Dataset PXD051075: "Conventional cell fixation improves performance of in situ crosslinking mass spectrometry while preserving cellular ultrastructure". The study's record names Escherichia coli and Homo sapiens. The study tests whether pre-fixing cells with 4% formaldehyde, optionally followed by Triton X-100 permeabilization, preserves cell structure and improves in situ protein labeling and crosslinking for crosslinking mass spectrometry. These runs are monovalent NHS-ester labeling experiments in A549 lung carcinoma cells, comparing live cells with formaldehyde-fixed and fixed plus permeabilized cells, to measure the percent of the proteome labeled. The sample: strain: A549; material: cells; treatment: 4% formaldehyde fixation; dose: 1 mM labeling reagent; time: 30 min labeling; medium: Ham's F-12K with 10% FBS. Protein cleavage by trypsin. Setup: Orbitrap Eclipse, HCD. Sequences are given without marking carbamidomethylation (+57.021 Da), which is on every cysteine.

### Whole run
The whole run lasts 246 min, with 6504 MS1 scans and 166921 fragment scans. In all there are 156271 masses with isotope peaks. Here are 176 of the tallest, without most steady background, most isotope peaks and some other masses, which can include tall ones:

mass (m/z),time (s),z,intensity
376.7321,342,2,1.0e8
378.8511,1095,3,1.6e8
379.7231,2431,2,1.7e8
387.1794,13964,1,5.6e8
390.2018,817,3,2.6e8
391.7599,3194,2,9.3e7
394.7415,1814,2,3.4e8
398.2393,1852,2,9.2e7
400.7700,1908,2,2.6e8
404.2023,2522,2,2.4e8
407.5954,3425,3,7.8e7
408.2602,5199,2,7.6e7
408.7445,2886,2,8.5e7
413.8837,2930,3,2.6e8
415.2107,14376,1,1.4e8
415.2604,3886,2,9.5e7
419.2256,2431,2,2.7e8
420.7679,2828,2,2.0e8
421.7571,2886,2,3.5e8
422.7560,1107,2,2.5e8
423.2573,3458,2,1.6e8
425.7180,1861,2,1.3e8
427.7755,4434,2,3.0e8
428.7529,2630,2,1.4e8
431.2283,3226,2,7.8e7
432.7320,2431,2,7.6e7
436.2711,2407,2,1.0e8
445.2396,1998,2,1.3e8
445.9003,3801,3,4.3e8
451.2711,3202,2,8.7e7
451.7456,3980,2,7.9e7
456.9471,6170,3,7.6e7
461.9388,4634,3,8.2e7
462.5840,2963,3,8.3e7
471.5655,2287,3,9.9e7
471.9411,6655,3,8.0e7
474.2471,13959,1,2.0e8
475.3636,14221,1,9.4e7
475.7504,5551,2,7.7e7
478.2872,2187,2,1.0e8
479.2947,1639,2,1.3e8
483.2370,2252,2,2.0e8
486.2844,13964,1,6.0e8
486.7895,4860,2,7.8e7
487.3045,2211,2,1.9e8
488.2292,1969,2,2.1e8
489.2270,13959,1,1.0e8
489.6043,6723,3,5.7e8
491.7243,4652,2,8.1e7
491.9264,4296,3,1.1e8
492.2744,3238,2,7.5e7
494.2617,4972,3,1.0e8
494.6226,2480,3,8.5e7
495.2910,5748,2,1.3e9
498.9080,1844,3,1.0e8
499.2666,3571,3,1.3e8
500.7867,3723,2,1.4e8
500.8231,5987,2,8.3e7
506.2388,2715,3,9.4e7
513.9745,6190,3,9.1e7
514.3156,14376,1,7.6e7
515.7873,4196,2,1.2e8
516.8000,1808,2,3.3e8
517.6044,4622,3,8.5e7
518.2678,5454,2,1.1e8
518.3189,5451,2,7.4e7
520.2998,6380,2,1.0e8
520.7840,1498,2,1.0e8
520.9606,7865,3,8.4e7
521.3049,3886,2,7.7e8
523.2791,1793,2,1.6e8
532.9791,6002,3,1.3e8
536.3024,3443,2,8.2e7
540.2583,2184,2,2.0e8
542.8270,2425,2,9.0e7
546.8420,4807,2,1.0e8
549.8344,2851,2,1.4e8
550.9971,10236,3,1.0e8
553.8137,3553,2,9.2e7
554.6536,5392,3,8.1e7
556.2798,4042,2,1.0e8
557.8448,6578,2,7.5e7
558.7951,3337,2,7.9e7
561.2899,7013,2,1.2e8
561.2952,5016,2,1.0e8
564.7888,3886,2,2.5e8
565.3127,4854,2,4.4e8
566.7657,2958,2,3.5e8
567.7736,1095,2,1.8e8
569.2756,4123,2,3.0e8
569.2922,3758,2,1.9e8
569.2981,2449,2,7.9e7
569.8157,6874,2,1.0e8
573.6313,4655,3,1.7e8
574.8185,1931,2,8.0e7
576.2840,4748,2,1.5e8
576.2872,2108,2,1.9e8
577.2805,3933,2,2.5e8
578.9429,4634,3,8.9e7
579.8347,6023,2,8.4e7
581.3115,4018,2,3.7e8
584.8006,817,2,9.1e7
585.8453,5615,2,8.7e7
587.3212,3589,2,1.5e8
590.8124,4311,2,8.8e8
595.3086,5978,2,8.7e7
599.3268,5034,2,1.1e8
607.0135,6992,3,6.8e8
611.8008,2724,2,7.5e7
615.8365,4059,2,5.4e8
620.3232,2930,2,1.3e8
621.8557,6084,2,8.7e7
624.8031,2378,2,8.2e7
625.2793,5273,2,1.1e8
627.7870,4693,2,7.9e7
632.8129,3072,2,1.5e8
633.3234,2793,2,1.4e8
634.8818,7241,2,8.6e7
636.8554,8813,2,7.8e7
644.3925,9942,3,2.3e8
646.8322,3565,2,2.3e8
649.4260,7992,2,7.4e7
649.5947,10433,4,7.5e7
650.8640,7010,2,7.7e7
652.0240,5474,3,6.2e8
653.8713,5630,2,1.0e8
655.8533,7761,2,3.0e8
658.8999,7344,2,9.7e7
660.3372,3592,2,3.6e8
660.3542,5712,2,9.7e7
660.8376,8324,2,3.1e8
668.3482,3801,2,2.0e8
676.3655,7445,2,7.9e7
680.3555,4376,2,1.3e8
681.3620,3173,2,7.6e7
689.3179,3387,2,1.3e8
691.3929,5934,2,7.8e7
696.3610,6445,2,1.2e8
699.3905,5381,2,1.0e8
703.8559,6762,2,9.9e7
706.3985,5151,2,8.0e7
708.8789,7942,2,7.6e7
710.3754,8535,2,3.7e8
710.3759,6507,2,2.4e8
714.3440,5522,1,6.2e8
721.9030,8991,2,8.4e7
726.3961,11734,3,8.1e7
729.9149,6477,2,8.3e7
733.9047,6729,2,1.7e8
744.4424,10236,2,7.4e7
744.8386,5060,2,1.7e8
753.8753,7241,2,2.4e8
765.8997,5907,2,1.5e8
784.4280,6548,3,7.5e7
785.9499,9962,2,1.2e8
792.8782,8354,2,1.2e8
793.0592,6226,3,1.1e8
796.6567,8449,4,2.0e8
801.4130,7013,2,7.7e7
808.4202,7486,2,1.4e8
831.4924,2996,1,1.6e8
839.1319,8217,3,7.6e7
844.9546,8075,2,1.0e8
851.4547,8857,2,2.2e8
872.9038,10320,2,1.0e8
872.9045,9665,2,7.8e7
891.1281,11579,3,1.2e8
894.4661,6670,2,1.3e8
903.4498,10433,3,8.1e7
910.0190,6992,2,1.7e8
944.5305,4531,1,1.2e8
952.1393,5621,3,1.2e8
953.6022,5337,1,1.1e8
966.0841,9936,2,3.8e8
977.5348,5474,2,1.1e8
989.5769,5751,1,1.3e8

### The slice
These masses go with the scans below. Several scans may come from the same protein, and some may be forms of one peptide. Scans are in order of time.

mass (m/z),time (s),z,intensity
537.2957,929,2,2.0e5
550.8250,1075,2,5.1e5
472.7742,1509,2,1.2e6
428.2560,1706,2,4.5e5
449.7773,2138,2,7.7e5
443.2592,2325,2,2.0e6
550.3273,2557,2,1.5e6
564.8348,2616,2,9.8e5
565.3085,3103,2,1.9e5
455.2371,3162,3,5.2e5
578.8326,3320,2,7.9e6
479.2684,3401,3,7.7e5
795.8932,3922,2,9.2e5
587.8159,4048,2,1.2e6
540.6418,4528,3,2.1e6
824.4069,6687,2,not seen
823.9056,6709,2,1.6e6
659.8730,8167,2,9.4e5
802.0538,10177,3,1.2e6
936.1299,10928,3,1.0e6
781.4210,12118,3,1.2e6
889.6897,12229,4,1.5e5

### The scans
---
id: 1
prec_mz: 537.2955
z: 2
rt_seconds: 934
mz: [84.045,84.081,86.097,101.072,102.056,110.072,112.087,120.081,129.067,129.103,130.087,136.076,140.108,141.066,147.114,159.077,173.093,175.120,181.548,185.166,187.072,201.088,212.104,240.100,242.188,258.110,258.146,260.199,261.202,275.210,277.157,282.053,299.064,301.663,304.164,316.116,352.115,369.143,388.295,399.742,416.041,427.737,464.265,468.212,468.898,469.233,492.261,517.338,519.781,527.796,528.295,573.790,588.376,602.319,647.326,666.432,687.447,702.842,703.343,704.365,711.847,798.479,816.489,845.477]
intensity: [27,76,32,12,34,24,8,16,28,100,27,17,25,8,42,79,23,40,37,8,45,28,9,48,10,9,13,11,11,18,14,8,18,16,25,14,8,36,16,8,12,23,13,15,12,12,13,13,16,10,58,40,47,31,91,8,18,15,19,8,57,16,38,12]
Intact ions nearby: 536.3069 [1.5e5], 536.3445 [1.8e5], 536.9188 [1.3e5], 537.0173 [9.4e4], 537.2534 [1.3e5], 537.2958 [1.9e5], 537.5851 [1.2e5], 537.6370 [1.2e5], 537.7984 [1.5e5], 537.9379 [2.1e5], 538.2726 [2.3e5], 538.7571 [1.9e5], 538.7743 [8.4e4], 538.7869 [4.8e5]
Matched peaks: 129.10 -> y1-18, 84.08 -> Imm-K-17, 528.30 -> p-18^2, 240.10 -> b2-18, 588.38 -> y5, 147.11 -> y1, 816.49 -> y7, 369.14 -> b3-18, 102.06 -> a1, 86.10 -> Imm-L/I, 130.09 -> y1-17, 84.05 -> Imm-E-18, 687.45 -> y6, 275.21 -> y2, 388.30 -> y3, 798.48 -> y7-18, 468.21 -> b4-18, 517.34 -> y4, 464.27 -> y8-17^2, 101.07 -> Imm-Q, 258.11 -> b2, 399.74 -> y7-18^2
Proposed peptides:
1) EQEVAELKK (confidence 99%)
From: Myosin-10 (MYH10, P35580)

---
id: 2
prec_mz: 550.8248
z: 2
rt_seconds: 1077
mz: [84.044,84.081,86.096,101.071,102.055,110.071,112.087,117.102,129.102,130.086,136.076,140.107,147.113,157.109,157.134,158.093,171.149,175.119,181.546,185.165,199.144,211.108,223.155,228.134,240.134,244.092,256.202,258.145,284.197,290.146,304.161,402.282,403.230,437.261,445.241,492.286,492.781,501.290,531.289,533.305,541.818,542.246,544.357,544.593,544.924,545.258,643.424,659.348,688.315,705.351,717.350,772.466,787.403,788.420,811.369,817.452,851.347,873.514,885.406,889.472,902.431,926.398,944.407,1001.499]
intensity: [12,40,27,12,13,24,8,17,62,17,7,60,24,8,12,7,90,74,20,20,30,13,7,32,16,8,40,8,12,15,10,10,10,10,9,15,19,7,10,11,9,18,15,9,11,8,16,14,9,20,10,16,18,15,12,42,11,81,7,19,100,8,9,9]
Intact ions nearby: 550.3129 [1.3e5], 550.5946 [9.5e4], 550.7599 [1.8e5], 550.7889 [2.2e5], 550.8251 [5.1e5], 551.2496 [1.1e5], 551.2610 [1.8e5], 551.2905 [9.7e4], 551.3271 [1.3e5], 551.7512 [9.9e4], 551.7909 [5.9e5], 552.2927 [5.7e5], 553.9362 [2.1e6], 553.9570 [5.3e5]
Matched peaks: 873.51 -> y7, 175.12 -> y1, 84.08 -> Imm-K-17, 228.13 -> b2, 86.10 -> Imm-L/I, 492.78 -> y8-17^2, 643.42 -> y5, 772.47 -> y6, 492.29 -> y8-18^2, 544.36 -> y4, 102.06 -> Imm-E, 211.11 -> b2-17, 101.07 -> Imm-Q, 84.04 -> Imm-E-18, 437.26 -> y7^2, 541.82 -> p-18^2, 112.09 -> Imm-R-17, 157.11 -> y1-18, 158.09 -> y1-17, 501.29 -> y8^2
Proposed peptides:
1) VQTEVLQKR (confidence 99%)
From: Probable rRNA-processing protein EBP2 (EBNA1BP2, Q99848)

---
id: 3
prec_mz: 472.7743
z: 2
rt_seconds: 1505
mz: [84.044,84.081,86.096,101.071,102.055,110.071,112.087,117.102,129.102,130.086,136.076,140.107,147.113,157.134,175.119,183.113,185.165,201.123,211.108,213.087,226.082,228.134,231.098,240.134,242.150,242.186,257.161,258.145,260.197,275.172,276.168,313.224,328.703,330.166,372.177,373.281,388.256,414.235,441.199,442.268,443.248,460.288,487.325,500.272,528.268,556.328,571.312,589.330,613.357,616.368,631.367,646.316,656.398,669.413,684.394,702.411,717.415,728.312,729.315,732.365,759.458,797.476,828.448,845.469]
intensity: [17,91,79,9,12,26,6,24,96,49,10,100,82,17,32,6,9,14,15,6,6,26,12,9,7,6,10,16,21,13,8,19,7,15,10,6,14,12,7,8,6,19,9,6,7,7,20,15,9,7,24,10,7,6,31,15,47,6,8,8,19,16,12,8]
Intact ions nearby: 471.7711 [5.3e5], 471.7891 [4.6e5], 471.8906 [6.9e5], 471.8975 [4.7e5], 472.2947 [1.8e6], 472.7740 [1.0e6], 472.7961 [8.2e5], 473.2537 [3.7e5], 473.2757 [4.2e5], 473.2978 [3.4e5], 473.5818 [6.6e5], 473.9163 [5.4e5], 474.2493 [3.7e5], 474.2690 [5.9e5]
Against scan 2, the neutral mass is about 156.10 Da lighter. The peaks in common include that scan's b2. Shifted by that mass: that scan's y4 to 388.26 (y3 here), y5 to 487.33 (y4 here), y6 to 616.37 (y5 here), y7 to 717.42 (y6 here).
Matched peaks: 129.10 -> y1-18, 84.08 -> Imm-K-17, 147.11 -> y1, 86.10 -> Imm-L/I, 130.09 -> y1-17, 717.42 -> y6, 228.13 -> b2, 84.04 -> Imm-E-18, 258.15 -> y2-17, 330.17 -> internal TEV, 211.11 -> b2-17, 388.26 -> y3, 275.17 -> y2, 414.24 -> y7-18^2, 102.06 -> Imm-E, 828.45 -> y7-17, 257.16 -> y2-18, 487.33 -> y4, 101.07 -> Imm-Q, 845.47 -> y7, 616.37 -> y5, 441.20 -> b4-17, 443.25 -> internal TEVL
Proposed peptides:
1) VQTEVLQK (confidence 99%)
From: Probable rRNA-processing protein EBP2 (EBNA1BP2, Q99848)
Probable second peptide in the scan: KAIEELLK/2 at m/z 472.29, with 260.20 -> y2, 313.22 -> b3, 373.28 -> y3, 442.27 -> b4, 571.31 -> b5, 631.37 -> y5, 684.39 -> b6, 797.48 -> b7

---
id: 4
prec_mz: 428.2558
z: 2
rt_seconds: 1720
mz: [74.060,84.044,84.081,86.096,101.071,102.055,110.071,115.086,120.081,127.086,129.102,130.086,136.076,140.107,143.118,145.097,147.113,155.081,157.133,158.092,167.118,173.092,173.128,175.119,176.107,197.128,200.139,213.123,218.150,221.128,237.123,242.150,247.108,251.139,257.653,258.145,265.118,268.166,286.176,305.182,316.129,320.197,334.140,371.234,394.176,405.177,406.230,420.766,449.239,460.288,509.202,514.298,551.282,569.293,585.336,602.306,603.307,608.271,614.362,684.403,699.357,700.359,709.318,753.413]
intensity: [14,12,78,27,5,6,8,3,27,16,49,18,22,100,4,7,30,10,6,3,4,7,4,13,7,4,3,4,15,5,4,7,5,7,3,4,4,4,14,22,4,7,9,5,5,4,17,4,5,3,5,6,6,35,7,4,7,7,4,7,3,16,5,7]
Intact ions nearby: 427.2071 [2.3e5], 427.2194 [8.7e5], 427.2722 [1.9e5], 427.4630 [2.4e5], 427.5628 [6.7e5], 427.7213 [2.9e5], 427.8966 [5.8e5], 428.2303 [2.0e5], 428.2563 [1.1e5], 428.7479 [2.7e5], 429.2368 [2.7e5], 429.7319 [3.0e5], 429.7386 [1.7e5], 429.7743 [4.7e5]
Matched peaks: -
Proposed peptides: unidentified

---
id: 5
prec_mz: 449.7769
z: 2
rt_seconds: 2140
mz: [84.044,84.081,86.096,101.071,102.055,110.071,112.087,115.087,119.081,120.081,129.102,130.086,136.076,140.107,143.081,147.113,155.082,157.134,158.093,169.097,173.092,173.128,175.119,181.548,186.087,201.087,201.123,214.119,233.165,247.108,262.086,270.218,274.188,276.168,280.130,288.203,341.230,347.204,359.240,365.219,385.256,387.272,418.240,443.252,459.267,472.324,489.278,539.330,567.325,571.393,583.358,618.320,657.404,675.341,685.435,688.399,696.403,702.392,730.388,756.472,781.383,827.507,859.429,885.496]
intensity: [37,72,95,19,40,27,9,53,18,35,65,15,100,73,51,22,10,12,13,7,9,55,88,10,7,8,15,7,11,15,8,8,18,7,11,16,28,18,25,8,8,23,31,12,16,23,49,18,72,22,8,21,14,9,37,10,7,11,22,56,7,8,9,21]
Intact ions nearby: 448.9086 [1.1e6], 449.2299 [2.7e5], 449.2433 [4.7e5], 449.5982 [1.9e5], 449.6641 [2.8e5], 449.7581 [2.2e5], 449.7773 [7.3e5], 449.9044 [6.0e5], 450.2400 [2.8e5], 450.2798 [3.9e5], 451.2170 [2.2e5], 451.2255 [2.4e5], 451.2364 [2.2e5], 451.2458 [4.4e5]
Matched peaks: 86.10 -> Imm-L/I, 175.12 -> y1, 756.47 -> y6, 115.09 -> a2, 143.08 -> b2, 685.44 -> y5, 387.27 -> y3, 571.39 -> y4, 274.19 -> y2, 158.09 -> y1-17, 112.09 -> Imm-R-17, 827.51 -> y7, 214.12 -> b3
Proposed peptides:
1) AAANK[+56.0262]LVR (confidence 90%)
From: Myosin-10 (MYH10, P35580)

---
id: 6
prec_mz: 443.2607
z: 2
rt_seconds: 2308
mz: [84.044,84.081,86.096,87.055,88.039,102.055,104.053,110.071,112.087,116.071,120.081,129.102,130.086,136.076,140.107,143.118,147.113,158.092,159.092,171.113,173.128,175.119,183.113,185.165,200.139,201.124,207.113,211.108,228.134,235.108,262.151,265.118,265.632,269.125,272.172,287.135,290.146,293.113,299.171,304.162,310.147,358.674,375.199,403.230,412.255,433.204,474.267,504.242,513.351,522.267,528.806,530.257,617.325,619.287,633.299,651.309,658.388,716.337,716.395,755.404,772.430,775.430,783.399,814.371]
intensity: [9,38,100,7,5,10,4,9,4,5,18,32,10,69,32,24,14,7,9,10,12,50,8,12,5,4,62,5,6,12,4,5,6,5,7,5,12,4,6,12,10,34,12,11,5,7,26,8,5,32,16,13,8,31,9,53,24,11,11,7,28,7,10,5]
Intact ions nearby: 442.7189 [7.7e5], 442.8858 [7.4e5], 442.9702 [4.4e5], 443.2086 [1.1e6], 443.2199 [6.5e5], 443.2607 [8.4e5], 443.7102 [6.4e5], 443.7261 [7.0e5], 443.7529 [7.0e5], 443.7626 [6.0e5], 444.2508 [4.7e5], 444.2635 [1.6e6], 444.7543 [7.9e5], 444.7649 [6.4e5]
Matched peaks: 86.10 -> Imm-L/I, 175.12 -> y1, 772.43 -> y6, 474.27 -> y4, 658.39 -> y5, 290.15 -> y2, 403.23 -> y3, 755.40 -> y6-17, 87.06 -> Imm-N, 158.09 -> y1-17, 228.13 -> b2, 412.26 -> b3, 211.11 -> b2-17, 200.14 -> a2, 88.04 -> Imm-D, 112.09 -> Imm-R-17
Proposed peptides:
1) INK[+56.0262]ALDR (confidence 90%)
From: Myosin-10 (MYH10, P35580)

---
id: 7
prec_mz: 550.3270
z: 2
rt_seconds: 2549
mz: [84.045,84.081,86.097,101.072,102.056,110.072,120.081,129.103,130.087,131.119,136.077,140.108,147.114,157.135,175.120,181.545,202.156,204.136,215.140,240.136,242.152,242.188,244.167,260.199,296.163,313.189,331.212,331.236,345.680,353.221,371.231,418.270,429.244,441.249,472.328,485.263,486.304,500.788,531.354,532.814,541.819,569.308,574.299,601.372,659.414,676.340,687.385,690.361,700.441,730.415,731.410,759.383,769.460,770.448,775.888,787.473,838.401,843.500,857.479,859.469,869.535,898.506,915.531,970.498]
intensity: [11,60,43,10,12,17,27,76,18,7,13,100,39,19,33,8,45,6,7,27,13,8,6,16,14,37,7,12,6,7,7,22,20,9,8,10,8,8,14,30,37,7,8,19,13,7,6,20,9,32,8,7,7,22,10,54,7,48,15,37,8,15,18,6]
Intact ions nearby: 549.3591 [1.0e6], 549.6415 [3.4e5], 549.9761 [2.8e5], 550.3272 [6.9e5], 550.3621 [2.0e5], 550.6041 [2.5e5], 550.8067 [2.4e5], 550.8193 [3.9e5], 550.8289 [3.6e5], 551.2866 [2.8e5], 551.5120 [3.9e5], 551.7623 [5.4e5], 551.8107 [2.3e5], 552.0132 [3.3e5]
Matched peaks: 129.10 -> y1-18, 84.08 -> Imm-K-17, 787.47 -> y7, 86.10 -> Imm-L/I, 147.11 -> y1, 541.82 -> p-17^2, 313.19 -> b2, 418.27 -> y4, 770.45 -> y7-17, 157.14 -> a1, 915.53 -> y8, 130.09 -> y1-17, 260.20 -> y2, 898.51 -> y8-17, 296.16 -> b2-17, 531.35 -> y5, 659.41 -> y6, 331.24 -> y3, 84.05 -> Imm-Q-17, 101.07 -> Imm-Q, 441.25 -> b3, 242.19 -> y2-18, 769.46 -> y7-18, 569.31 -> b4
Proposed peptides:
1) K[+56.0262]QQQLSALK (confidence 90%)
From: Myosin-10 (MYH10, P35580)

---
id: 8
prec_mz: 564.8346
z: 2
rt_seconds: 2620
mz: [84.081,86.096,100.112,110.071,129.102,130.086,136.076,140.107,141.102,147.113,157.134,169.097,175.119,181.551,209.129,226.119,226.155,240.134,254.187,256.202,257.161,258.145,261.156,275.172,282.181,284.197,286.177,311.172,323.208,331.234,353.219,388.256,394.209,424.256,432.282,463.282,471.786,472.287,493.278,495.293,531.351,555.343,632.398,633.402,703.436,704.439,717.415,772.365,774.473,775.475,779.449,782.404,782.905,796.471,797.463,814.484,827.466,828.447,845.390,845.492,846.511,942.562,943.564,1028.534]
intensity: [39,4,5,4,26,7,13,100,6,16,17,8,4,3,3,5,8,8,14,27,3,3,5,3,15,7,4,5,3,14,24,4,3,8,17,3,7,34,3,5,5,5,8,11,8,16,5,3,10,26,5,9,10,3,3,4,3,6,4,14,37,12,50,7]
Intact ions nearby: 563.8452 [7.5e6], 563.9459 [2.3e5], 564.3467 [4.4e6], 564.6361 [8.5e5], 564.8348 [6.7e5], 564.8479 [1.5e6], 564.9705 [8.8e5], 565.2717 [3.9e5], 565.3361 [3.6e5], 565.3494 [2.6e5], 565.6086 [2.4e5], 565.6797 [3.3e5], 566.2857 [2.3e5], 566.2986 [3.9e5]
Matched peaks: 84.08 -> Imm-K-17, 256.20 -> a2, 129.10 -> y1-18, 157.13 -> a1, 147.11 -> y1, 284.20 -> b2, 130.09 -> y1-17, 828.45 -> y7-17, 717.42 -> y6, 495.29 -> b4-18, 388.26 -> y3, 86.10 -> Imm-L/I, 258.15 -> y2-17, 257.16 -> y2-18, 827.47 -> y7-18, 275.17 -> y2
Proposed peptides:
1) K[+56.0262]VQTEVLQK (confidence 40%)
2) another sequence or form (confidence 60%)
From: Probable rRNA-processing protein EBP2 (EBNA1BP2, Q99848), if the peptide is right

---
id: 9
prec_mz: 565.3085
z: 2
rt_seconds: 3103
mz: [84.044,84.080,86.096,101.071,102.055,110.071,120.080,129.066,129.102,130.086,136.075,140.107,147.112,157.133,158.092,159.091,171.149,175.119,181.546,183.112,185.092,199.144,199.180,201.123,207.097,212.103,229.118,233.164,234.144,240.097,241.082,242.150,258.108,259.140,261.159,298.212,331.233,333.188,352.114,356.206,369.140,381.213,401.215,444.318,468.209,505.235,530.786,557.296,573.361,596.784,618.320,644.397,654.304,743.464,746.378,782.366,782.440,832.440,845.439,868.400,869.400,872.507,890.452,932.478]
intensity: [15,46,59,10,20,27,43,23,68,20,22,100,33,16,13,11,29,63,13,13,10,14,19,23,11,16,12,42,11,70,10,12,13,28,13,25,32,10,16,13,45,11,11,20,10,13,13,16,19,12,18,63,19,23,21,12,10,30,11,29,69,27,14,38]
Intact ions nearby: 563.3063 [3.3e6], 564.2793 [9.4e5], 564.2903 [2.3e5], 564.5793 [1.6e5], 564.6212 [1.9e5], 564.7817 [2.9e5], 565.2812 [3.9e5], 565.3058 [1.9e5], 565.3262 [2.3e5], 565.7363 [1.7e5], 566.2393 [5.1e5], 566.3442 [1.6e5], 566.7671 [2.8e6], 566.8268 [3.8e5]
Relative to scan 1, this peptide measures about 56.03 Da heavier. Shared peaks include that scan's b2 and y1. Moved by the same mass: that scan's y2 to 331.23, y3 to 444.32, y4 to 573.36, y5 to 644.40, y6 to 743.46.
Matched peaks: 240.10 -> b2-18, 129.10 -> y1-18, 644.40 -> y5, 86.10 -> Imm-L/I, 84.08 -> Imm-K-17, 369.14 -> b3-18, 147.11 -> y1, 331.23 -> y2, 872.51 -> y7, 743.46 -> y6, 130.09 -> y1-17, 102.06 -> a1, 444.32 -> y3, 573.36 -> y4, 84.04 -> Imm-E-18, 258.11 -> b2, 101.07 -> Imm-Q, 468.21 -> b4-18, 241.08 -> b2-17
Proposed peptides:
1) EQEVAELK[+56.0262]K (confidence 90%)
From: Myosin-10 (MYH10, P35580)

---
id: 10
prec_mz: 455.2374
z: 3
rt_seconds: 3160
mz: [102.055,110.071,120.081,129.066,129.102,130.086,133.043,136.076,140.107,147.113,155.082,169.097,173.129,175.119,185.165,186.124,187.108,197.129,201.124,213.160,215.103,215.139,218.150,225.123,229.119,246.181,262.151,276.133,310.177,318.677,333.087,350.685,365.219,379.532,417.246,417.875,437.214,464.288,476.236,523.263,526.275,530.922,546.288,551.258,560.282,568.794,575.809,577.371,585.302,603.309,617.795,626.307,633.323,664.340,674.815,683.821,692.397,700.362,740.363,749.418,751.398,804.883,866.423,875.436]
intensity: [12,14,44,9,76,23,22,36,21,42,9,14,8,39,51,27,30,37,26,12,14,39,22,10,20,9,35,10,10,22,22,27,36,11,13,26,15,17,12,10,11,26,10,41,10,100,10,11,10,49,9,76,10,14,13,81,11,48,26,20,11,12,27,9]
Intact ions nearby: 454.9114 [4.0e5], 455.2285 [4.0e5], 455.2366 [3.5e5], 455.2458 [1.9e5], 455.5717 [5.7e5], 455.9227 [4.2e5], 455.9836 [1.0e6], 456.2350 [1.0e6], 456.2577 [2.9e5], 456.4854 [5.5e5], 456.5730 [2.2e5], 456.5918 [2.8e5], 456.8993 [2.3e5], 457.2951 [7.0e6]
Matched peaks: 603.31 -> y5, 700.36 -> y6, 551.26 -> b4, 175.12 -> y1, 350.69 -> y6^2, 437.21 -> b3, 110.07 -> Imm-H, 664.34 -> b5, 417.25 -> y3, 102.06 -> Imm-E, 276.13 -> b4^2, 523.26 -> a4, 585.30 -> y5-18, 546.29 -> y4
Proposed peptides:
1) K[+56.0262]DHNIPGELER (confidence 70%)
2) [+56.0262]-KDHNIPGELER (confidence 5%)
3) another sequence or form (confidence 25%)
Too few site-determining ions to place the modification firmly.
From: Myosin-10 (MYH10, P35580), if the peptide is right

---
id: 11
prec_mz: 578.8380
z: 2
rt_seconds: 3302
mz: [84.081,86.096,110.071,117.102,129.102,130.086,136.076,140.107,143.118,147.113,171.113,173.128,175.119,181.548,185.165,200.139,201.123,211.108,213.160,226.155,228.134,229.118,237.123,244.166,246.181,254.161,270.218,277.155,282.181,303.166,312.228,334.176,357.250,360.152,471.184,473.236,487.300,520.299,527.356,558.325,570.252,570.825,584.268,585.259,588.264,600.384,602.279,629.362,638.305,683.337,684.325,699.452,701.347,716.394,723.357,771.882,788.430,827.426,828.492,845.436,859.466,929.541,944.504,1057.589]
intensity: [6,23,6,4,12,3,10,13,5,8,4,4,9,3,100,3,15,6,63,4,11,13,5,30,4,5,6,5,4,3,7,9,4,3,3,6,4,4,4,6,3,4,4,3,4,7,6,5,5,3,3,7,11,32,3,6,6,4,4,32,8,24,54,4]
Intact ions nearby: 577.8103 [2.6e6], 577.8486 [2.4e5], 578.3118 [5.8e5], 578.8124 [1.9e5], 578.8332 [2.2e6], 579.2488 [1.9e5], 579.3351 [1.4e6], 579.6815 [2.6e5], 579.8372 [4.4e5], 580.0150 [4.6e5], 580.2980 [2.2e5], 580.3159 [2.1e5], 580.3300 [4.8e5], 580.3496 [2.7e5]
Relative to scan 2, the neutral mass is about 56.03 Da heavier. Shared peaks include scan 2's b2 and y1. Shifted by that mass: that scan's y4 to 600.38, y5 to 699.45, y6 to 828.49, y7 to 929.54.
Matched peaks: 929.54 -> y7, 86.10 -> Imm-L/I, 228.13 -> b2, 175.12 -> y1, 600.38 -> y4, 699.45 -> y5, 211.11 -> b2-17, 828.49 -> y6, 487.30 -> y3, 520.30 -> y8-18^2, 200.14 -> a2
Proposed peptides:
1) VQTEVLQK[+56.0262]R (confidence 75%)
2) another sequence or form (confidence 25%)
From: Probable rRNA-processing protein EBP2 (EBNA1BP2, Q99848), if the peptide is right

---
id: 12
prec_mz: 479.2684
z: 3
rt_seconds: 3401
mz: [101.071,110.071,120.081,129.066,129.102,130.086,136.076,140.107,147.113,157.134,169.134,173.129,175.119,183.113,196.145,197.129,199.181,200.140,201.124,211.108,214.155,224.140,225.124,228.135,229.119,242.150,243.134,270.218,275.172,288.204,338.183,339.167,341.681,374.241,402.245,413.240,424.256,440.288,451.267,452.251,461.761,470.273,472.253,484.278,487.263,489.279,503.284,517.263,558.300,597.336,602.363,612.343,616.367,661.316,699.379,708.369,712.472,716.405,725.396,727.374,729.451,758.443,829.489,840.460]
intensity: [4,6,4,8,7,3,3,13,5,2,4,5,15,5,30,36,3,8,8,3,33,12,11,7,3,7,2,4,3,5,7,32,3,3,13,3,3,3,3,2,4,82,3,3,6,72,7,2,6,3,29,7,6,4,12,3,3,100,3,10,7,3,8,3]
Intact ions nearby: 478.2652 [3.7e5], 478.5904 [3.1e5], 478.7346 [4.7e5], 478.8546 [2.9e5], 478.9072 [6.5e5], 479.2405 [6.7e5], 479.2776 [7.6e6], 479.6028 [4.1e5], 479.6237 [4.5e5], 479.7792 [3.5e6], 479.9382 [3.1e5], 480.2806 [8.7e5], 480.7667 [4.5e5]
Matched peaks: 201.12 -> y2-17, 200.14 -> y2-18, 129.10 -> y1-18, 338.18 -> y3-17, 503.28 -> y9-18^2, 110.07 -> Imm-H, 147.11 -> y1, 101.07 -> Imm-Q, 270.22 -> a2, 451.27 -> y4-17, 130.09 -> y1-17, 708.37 -> y6-17, 413.24 -> b3, 725.40 -> y6, 484.28 -> b4, 597.34 -> y5, 157.13 -> a1
Proposed peptides:
1) K[+56.0262]LDAQVQELHAK (confidence 40%)
2) another sequence or form (confidence 60%)
From: Myosin-10 (MYH10, P35580), if the peptide is right

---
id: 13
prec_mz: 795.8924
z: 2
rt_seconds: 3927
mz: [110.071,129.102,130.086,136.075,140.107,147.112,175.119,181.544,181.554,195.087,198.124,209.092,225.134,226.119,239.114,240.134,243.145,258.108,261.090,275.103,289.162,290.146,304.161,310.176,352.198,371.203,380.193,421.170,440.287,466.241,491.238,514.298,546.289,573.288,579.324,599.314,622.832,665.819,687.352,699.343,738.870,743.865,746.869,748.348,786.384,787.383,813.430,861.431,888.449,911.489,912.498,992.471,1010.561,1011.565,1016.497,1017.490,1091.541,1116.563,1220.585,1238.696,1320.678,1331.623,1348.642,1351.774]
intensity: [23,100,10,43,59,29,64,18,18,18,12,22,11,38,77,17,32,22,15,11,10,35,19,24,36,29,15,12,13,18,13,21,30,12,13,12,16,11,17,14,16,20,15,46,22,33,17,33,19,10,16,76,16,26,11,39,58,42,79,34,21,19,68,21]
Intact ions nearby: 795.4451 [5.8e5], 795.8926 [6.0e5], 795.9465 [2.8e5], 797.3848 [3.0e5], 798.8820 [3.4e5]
Matched peaks: 1220.59 -> y10, 992.47 -> y8, 1348.64 -> y11, 175.12 -> y1, 1091.54 -> y9, 748.35 -> y6, 226.12 -> b2-17, 787.38 -> p-17^2, 861.43 -> y7, 243.15 -> b2, 546.29 -> y4, 371.20 -> b3, 1331.62 -> y11-17, 304.16 -> y2, 738.87 -> y12^2, 599.31 -> b5, 665.82 -> y11-18^2, 225.13 -> b2-18
Proposed peptides:
1) NKQEVMISDLEER (confidence 99%)
From: Myosin-10 (MYH10, P35580)

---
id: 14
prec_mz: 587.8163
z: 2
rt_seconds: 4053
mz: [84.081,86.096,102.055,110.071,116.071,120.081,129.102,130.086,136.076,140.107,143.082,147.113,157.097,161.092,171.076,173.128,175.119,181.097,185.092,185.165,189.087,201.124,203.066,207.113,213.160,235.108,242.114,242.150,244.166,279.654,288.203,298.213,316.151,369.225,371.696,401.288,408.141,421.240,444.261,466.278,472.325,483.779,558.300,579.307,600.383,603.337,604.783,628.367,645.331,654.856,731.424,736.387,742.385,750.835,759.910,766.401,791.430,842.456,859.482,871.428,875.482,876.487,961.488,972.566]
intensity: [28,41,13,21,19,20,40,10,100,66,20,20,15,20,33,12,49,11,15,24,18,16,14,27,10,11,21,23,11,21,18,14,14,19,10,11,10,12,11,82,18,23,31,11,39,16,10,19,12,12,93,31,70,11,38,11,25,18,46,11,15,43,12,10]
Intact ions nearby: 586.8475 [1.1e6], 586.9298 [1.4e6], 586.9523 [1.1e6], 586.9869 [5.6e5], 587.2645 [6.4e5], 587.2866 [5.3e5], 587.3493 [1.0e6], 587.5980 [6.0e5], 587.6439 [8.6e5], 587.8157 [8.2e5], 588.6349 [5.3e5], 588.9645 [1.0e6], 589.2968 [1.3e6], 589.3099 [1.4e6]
Matched peaks: 731.42 -> y5, 175.12 -> y1, 859.48 -> y6, 86.10 -> Imm-L/I, 600.38 -> y4, 288.20 -> y2, 472.33 -> y3, 842.46 -> y6-17, 316.15 -> b3, 203.07 -> b2, 579.31 -> p-17^2, 972.57 -> y7
Proposed peptides:
1) SDLQMQK[+56.0262]IR (confidence 90%)
From: Probable rRNA-processing protein EBP2 (EBNA1BP2, Q99848)

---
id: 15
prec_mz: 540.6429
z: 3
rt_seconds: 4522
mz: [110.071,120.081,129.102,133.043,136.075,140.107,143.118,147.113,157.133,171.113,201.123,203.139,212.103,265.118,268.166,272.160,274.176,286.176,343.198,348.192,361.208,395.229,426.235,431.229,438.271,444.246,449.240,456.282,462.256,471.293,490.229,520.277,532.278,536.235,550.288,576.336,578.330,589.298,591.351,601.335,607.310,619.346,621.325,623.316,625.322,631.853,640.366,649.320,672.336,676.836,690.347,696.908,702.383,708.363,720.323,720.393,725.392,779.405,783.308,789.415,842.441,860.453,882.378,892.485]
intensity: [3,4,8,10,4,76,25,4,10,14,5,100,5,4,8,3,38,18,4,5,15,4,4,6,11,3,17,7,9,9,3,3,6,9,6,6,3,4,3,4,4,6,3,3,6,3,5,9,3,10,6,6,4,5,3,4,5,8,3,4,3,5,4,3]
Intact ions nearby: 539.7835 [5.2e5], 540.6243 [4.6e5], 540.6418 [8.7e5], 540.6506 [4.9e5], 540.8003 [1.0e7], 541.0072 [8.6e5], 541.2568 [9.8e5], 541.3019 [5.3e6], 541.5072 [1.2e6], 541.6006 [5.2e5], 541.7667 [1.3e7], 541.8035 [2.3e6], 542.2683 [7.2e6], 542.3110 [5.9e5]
Matched peaks: -
Proposed peptides: none found

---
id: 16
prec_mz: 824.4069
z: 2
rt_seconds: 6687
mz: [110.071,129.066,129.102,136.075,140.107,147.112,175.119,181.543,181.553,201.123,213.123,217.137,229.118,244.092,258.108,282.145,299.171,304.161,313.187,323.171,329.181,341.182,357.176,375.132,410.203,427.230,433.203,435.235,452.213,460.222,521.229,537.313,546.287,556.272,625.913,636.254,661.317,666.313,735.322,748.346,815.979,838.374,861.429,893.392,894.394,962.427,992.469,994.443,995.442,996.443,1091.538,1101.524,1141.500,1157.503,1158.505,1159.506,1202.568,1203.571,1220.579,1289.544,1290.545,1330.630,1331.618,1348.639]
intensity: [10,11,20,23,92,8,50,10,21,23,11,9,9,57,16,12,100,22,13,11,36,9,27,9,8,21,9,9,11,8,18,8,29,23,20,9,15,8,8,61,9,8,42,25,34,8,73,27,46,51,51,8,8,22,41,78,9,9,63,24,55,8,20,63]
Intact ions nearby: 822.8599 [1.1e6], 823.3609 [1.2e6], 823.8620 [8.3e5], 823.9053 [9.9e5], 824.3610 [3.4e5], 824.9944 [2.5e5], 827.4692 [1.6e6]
Matched peaks: 299.17 -> b2, 992.47 -> y8, 1220.58 -> y10, 1348.64 -> y11, 748.35 -> y6, 1091.54 -> y9, 175.12 -> y1, 861.43 -> y7, 546.29 -> y4, 357.18 -> internal QEV, 201.12 -> internal IS, 556.27 -> b4, 304.16 -> y2, 427.23 -> b3, 1331.62 -> y11-17, 258.11 -> internal QE, 661.32 -> y5, 313.19 -> internal K[+56.0262]Q, 282.15 -> b2-17, 229.12 -> internal EV, 1203.57 -> y10-18 M+1, 433.20 -> y3, 1202.57 -> y10-18, 1101.52 -> b9, 410.20 -> b3-17, 666.31 -> y11-17^2, 1330.63 -> y11-18
Proposed peptides:
1) NK[+56.0262]QEVMISDLEER with an M+1 precursor (confidence 90%)
From: Myosin-10 (MYH10, P35580)

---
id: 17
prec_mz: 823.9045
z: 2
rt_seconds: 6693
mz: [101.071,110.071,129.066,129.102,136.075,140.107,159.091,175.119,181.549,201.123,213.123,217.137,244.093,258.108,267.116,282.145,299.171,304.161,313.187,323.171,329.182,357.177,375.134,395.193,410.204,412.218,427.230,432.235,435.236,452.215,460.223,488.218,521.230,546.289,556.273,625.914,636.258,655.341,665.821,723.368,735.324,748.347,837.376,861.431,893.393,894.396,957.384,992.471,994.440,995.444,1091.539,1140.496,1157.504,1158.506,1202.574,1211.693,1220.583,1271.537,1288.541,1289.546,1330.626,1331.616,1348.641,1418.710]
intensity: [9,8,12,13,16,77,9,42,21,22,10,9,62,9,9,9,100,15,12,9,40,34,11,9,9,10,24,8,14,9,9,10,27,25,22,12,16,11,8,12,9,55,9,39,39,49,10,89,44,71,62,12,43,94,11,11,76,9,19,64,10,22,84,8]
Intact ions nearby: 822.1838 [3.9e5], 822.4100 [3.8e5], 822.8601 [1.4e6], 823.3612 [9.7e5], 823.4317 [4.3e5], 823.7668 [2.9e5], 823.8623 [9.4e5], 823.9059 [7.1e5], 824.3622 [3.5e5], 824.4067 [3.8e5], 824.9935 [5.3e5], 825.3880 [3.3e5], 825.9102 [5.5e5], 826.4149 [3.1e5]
Against scan 13, the neutral mass is about 56.02 Da heavier. The peaks in common include that scan's y2, y4, y6, y7, y8, y9, y10 and y11. Moved by the same mass: scan 13's b2 to 299.17, b3 to 427.23, b5 to 655.34.
Matched peaks: 299.17 -> b2, 992.47 -> y8, 1348.64 -> y11, 1220.58 -> y10, 1091.54 -> y9, 748.35 -> y6, 175.12 -> y1, 861.43 -> y7, 357.18 -> internal QEV, 546.29 -> y4, 427.23 -> b3, 1331.62 -> y11-17, 201.12 -> internal IS, 556.27 -> b4, 304.16 -> y2, 313.19 -> internal K[+56.0262]Q, 1202.57 -> y10-18, 655.34 -> b5, 488.22 -> internal QEVM, 1330.63 -> y11-18, 101.07 -> Imm-Q, 410.20 -> b3-17, 258.11 -> internal QE, 282.15 -> b2-17, 665.82 -> y11-18^2
Proposed peptides:
1) NK[+56.0262]QEVMISDLEER (confidence 90%)
From: Myosin-10 (MYH10, P35580)

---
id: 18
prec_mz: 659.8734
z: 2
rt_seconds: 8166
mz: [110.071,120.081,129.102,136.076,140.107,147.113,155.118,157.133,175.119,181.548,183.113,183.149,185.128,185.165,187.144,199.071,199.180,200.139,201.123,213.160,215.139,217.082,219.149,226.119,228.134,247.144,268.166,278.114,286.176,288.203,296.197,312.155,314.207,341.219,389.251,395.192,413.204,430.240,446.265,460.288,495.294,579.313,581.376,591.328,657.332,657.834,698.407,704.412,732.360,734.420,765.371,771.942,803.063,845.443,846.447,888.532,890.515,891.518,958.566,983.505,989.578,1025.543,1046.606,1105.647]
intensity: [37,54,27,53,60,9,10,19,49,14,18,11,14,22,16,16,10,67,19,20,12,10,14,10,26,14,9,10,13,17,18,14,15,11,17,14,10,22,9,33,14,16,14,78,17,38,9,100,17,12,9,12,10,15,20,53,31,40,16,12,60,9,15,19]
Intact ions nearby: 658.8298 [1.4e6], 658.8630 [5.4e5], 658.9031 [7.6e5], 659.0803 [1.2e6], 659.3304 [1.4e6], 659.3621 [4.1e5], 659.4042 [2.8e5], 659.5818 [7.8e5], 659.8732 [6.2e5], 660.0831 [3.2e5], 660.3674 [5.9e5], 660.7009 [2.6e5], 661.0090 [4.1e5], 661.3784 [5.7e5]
Matched peaks: 704.41 -> y6, 591.33 -> y5, 989.58 -> y8, 888.53 -> y7, 175.12 -> y1, 460.29 -> y4, 288.20 -> y2, 389.25 -> y3, 199.07 -> b2-18, 312.16 -> b3-18, 495.29 -> y8^2, 286.18 -> internal ATL, 413.20 -> b4-18, 217.08 -> b2, 268.17 -> internal ATL-18
Proposed peptides:
1) ESLTK[+56.0262]LMATLR (confidence 90%)
From: Myosin-10 (MYH10, P35580)

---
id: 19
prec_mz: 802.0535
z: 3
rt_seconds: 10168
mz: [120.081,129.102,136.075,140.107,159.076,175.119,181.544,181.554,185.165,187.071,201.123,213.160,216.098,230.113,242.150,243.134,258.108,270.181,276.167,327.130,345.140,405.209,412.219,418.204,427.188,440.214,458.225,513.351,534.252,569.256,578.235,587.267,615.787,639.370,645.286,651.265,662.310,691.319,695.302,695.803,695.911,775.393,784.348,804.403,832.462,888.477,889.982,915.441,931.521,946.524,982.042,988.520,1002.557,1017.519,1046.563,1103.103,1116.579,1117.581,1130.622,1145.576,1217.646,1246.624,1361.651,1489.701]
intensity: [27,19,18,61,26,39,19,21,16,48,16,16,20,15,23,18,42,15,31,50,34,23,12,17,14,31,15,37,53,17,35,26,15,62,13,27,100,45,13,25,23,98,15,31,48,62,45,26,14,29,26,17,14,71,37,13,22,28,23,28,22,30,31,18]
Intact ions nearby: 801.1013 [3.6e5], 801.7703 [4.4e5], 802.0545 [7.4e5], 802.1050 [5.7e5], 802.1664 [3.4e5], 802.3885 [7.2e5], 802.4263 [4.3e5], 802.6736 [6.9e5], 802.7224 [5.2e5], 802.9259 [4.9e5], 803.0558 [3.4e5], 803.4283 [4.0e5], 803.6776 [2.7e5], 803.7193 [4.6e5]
Matched peaks: 662.31 -> y5, 775.39 -> y6, 1017.52 -> y8, 888.48 -> y7, 534.25 -> y4, 327.13 -> b4-18, 187.07 -> b2, 258.11 -> b3, 175.12 -> y1, 345.14 -> b4, 1361.65 -> y11, 276.17 -> y2, 440.21 -> b5-18, 1246.62 -> y10, 1145.58 -> y9, 915.44 -> b9, 159.08 -> a2, 587.27 -> b6, 405.21 -> y3, 242.15 -> internal QL, 216.10 -> internal SQ, 243.13 -> internal LE, 1489.70 -> y12, 569.26 -> b6-18, 201.12 -> internal SL, 458.23 -> b5, 230.11 -> a3, 784.35 -> b8-18, 645.29 -> y5-17
Proposed peptides:
1) DAASLESQLQDTQELLQEETR (confidence 99%)
From: Myosin-10 (MYH10, P35580)

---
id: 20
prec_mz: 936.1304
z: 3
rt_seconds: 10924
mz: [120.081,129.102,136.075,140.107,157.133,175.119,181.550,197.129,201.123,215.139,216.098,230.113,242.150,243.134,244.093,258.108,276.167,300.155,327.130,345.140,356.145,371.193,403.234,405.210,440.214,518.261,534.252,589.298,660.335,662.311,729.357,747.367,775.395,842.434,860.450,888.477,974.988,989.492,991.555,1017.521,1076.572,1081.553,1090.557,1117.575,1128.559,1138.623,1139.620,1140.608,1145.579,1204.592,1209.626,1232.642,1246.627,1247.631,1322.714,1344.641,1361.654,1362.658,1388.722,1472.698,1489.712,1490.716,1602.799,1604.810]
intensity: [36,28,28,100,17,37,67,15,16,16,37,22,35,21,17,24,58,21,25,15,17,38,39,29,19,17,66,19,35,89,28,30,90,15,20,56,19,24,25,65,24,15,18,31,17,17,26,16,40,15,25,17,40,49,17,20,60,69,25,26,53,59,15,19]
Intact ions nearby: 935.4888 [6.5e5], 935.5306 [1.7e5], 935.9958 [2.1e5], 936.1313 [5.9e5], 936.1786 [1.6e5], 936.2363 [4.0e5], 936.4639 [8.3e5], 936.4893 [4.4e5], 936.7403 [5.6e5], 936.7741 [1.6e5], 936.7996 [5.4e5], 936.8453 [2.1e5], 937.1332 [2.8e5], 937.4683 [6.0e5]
Compared with scan 19, the neutral mass is about 402.23 Da heavier. The peaks in common include scan 19's y5, y6, y7, y8, y9, y10, y11 and y12. Shifted by that mass: scan 19's b2 to 589.30 (b5 here), b3 to 660.34 (b6 here), b4 to 747.37 (b7 here), b5 to 860.45 (b8 here), b6 to 989.49 (b9 here).
Matched peaks: 775.40 -> y6, 662.31 -> y5, 1362.66 -> y11 M+1, 534.25 -> y4, 1017.52 -> y8, 1361.65 -> y11, 1490.72 -> y12 M+1, 276.17 -> y2, 888.48 -> y7, 1489.71 -> y12, 1247.63 -> y10 M+1, 1145.58 -> y9, 1246.63 -> y10, 403.23 -> b3, 371.19 -> internal AK[+56.0262]D, 175.12 -> y1, 216.10 -> internal SQ, 120.08 -> Imm-F, 242.15 -> internal QL, 660.34 -> b6, 747.37 -> b7, 405.21 -> y3, 729.36 -> b7-18, 1472.70 -> y12-17, 327.13 -> internal ESQ-18, 258.11 -> internal QE, 989.49 -> b9, 230.11 -> internal TQ, 300.16 -> internal K[+56.0262]D, 243.13 -> internal LE, 860.45 -> b8, 589.30 -> b5, 518.26 -> b4, 1128.56 -> y9-17, 244.09 -> internal QD, 201.12 -> internal SL, 215.14 -> internal LE-28, 842.43 -> b8-18, 1602.80 -> y13, 345.14 -> internal ESQ, 1204.59 -> b11
Proposed peptides:
1) FAK[+56.0262]DAASLESQLQDTQELLQEETR (confidence 90%)
From: Myosin-10 (MYH10, P35580)

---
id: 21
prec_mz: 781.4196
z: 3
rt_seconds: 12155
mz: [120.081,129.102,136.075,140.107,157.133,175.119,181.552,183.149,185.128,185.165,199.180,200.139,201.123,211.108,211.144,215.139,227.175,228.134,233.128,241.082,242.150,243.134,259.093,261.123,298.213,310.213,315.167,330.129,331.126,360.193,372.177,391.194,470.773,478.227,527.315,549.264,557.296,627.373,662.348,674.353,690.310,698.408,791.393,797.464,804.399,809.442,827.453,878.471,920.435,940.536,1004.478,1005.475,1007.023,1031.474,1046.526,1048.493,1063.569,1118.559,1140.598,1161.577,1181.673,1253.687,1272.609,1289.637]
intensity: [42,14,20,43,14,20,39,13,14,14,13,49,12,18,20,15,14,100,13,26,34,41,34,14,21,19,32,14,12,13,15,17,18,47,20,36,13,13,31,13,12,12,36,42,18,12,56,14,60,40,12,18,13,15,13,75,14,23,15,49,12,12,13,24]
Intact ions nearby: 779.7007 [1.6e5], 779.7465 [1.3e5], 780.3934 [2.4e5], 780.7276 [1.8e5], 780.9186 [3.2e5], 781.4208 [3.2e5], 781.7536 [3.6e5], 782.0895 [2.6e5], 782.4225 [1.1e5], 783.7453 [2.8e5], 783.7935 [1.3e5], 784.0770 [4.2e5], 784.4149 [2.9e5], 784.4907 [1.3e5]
Matched peaks: 1048.49 -> y9, 920.44 -> y8, 827.45 -> b7, 1161.58 -> y10, 478.23 -> y4, 940.54 -> b8, 549.26 -> y5, 791.39 -> y7, 662.35 -> y6, 1289.64 -> y11, 298.21 -> b2, 175.12 -> y1, 527.32 -> b9^2, 470.77 -> b8^2, 391.19 -> y3, 372.18 -> internal EEL, 1031.47 -> y9-17, 330.13 -> internal EAE, 1272.61 -> y11-17, 627.37 -> b5, 698.41 -> b6, 809.44 -> b7-18, 1181.67 -> b10
Proposed peptides:
1) LK[+56.0262]SLEAEILQLQEELASSER (confidence 85%)
2) another sequence or form (confidence 15%)
From: Myosin-10 (MYH10, P35580)

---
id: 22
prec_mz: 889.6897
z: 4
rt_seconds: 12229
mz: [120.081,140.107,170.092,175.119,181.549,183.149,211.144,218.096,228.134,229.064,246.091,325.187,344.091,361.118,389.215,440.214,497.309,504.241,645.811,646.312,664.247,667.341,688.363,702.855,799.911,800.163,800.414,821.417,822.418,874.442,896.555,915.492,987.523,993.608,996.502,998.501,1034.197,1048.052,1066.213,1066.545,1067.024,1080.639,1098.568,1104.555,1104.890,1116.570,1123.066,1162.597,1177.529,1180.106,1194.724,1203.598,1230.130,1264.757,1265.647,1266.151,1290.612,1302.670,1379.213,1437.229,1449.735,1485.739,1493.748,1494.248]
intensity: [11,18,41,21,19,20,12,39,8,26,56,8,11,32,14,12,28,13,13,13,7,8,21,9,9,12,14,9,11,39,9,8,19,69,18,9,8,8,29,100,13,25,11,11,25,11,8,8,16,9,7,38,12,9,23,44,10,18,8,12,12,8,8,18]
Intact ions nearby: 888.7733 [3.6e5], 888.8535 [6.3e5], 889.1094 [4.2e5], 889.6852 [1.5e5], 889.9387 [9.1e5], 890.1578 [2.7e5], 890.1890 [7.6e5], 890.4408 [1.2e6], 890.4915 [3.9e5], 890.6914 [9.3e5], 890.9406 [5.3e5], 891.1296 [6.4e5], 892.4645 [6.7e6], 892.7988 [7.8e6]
Matched peaks: 246.09 -> b2, 218.10 -> a2, 874.44 -> y6, 361.12 -> b3, 229.06 -> b2-17, 688.36 -> y5, 175.12 -> y1, 987.52 -> y7, 389.22 -> y3, 504.24 -> y4, 440.21 -> internal DPLN, 120.08 -> Imm-F, 1116.57 -> y8, 1098.57 -> y8-18, 344.09 -> b3-17, 325.19 -> internal PLN
Proposed peptides:
1) NMDPLNDNVATLLHQSSDRFVAELWK[+56.0262]DVDR with an M+1 precursor (confidence 40%)
2) another sequence or form (confidence 60%)
From: Myosin-10 (MYH10, P35580), if the peptide is right

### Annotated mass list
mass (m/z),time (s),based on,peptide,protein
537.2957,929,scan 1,EQEVAELKK,MYH10
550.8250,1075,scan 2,VQTEVLQKR,EBNA1BP2
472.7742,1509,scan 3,VQTEVLQK,EBNA1BP2
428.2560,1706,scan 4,unassigned,-
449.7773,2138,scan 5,AAANK[+56.0262]LVR,MYH10
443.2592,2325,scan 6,INK[+56.0262]ALDR,MYH10
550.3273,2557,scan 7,K[+56.0262]QQQLSALK,MYH10
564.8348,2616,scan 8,K[+56.0262]VQTEVLQK (only a guess),"EBNA1BP2, if the peptide is right"
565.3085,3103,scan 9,EQEVAELK[+56.0262]K,MYH10
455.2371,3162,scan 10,K[+56.0262]DHNIPGELER (uncertain),"MYH10, if the peptide is right"
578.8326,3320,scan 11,VQTEVLQK[+56.0262]R (uncertain),"EBNA1BP2, if the peptide is right"
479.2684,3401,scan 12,K[+56.0262]LDAQVQELHAK (only a guess),"MYH10, if the peptide is right"
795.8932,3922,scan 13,NKQEVMISDLEER,MYH10
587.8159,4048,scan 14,SDLQMQK[+56.0262]IR,EBNA1BP2
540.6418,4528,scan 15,unassigned,-
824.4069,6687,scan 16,NK[+56.0262]QEVMISDLEER with an M+1 precursor,MYH10
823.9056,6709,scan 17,NK[+56.0262]QEVMISDLEER,MYH10
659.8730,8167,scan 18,ESLTK[+56.0262]LMATLR,MYH10
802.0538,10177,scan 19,DAASLESQLQDTQELLQEETR,MYH10
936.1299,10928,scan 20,FAK[+56.0262]DAASLESQLQDTQELLQEETR,MYH10
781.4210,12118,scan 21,LK[+56.0262]SLEAEILQLQEELASSER,MYH10
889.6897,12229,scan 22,NMDPLNDNVATLLHQSSDRFVAELWK[+56.0262]DVDR with an M+1 precursor (only a guess),"MYH10, if the peptide is right"

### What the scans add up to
- Scans 1, 5, 6, 7, 9, 13, 16, 17, 18, 19, 20 and 21: 9 peptides of Myosin-10 (MYH10, P35580). These scans cover residues 440-446, 659-669, 809-817, 1030-1042, 1173-1181, 1306-1329, 1682-1701 and 1838-1845 of its 1976 residues. Scans 10, 12 and 22 may belong here too.
- Scans 2, 3 and 14: 3 peptides of Probable rRNA-processing protein EBP2 (EBNA1BP2, Q99848). These scans cover residues 143-151 and 180-188 of its 306 residues. Scans 8 and 11 may belong here too.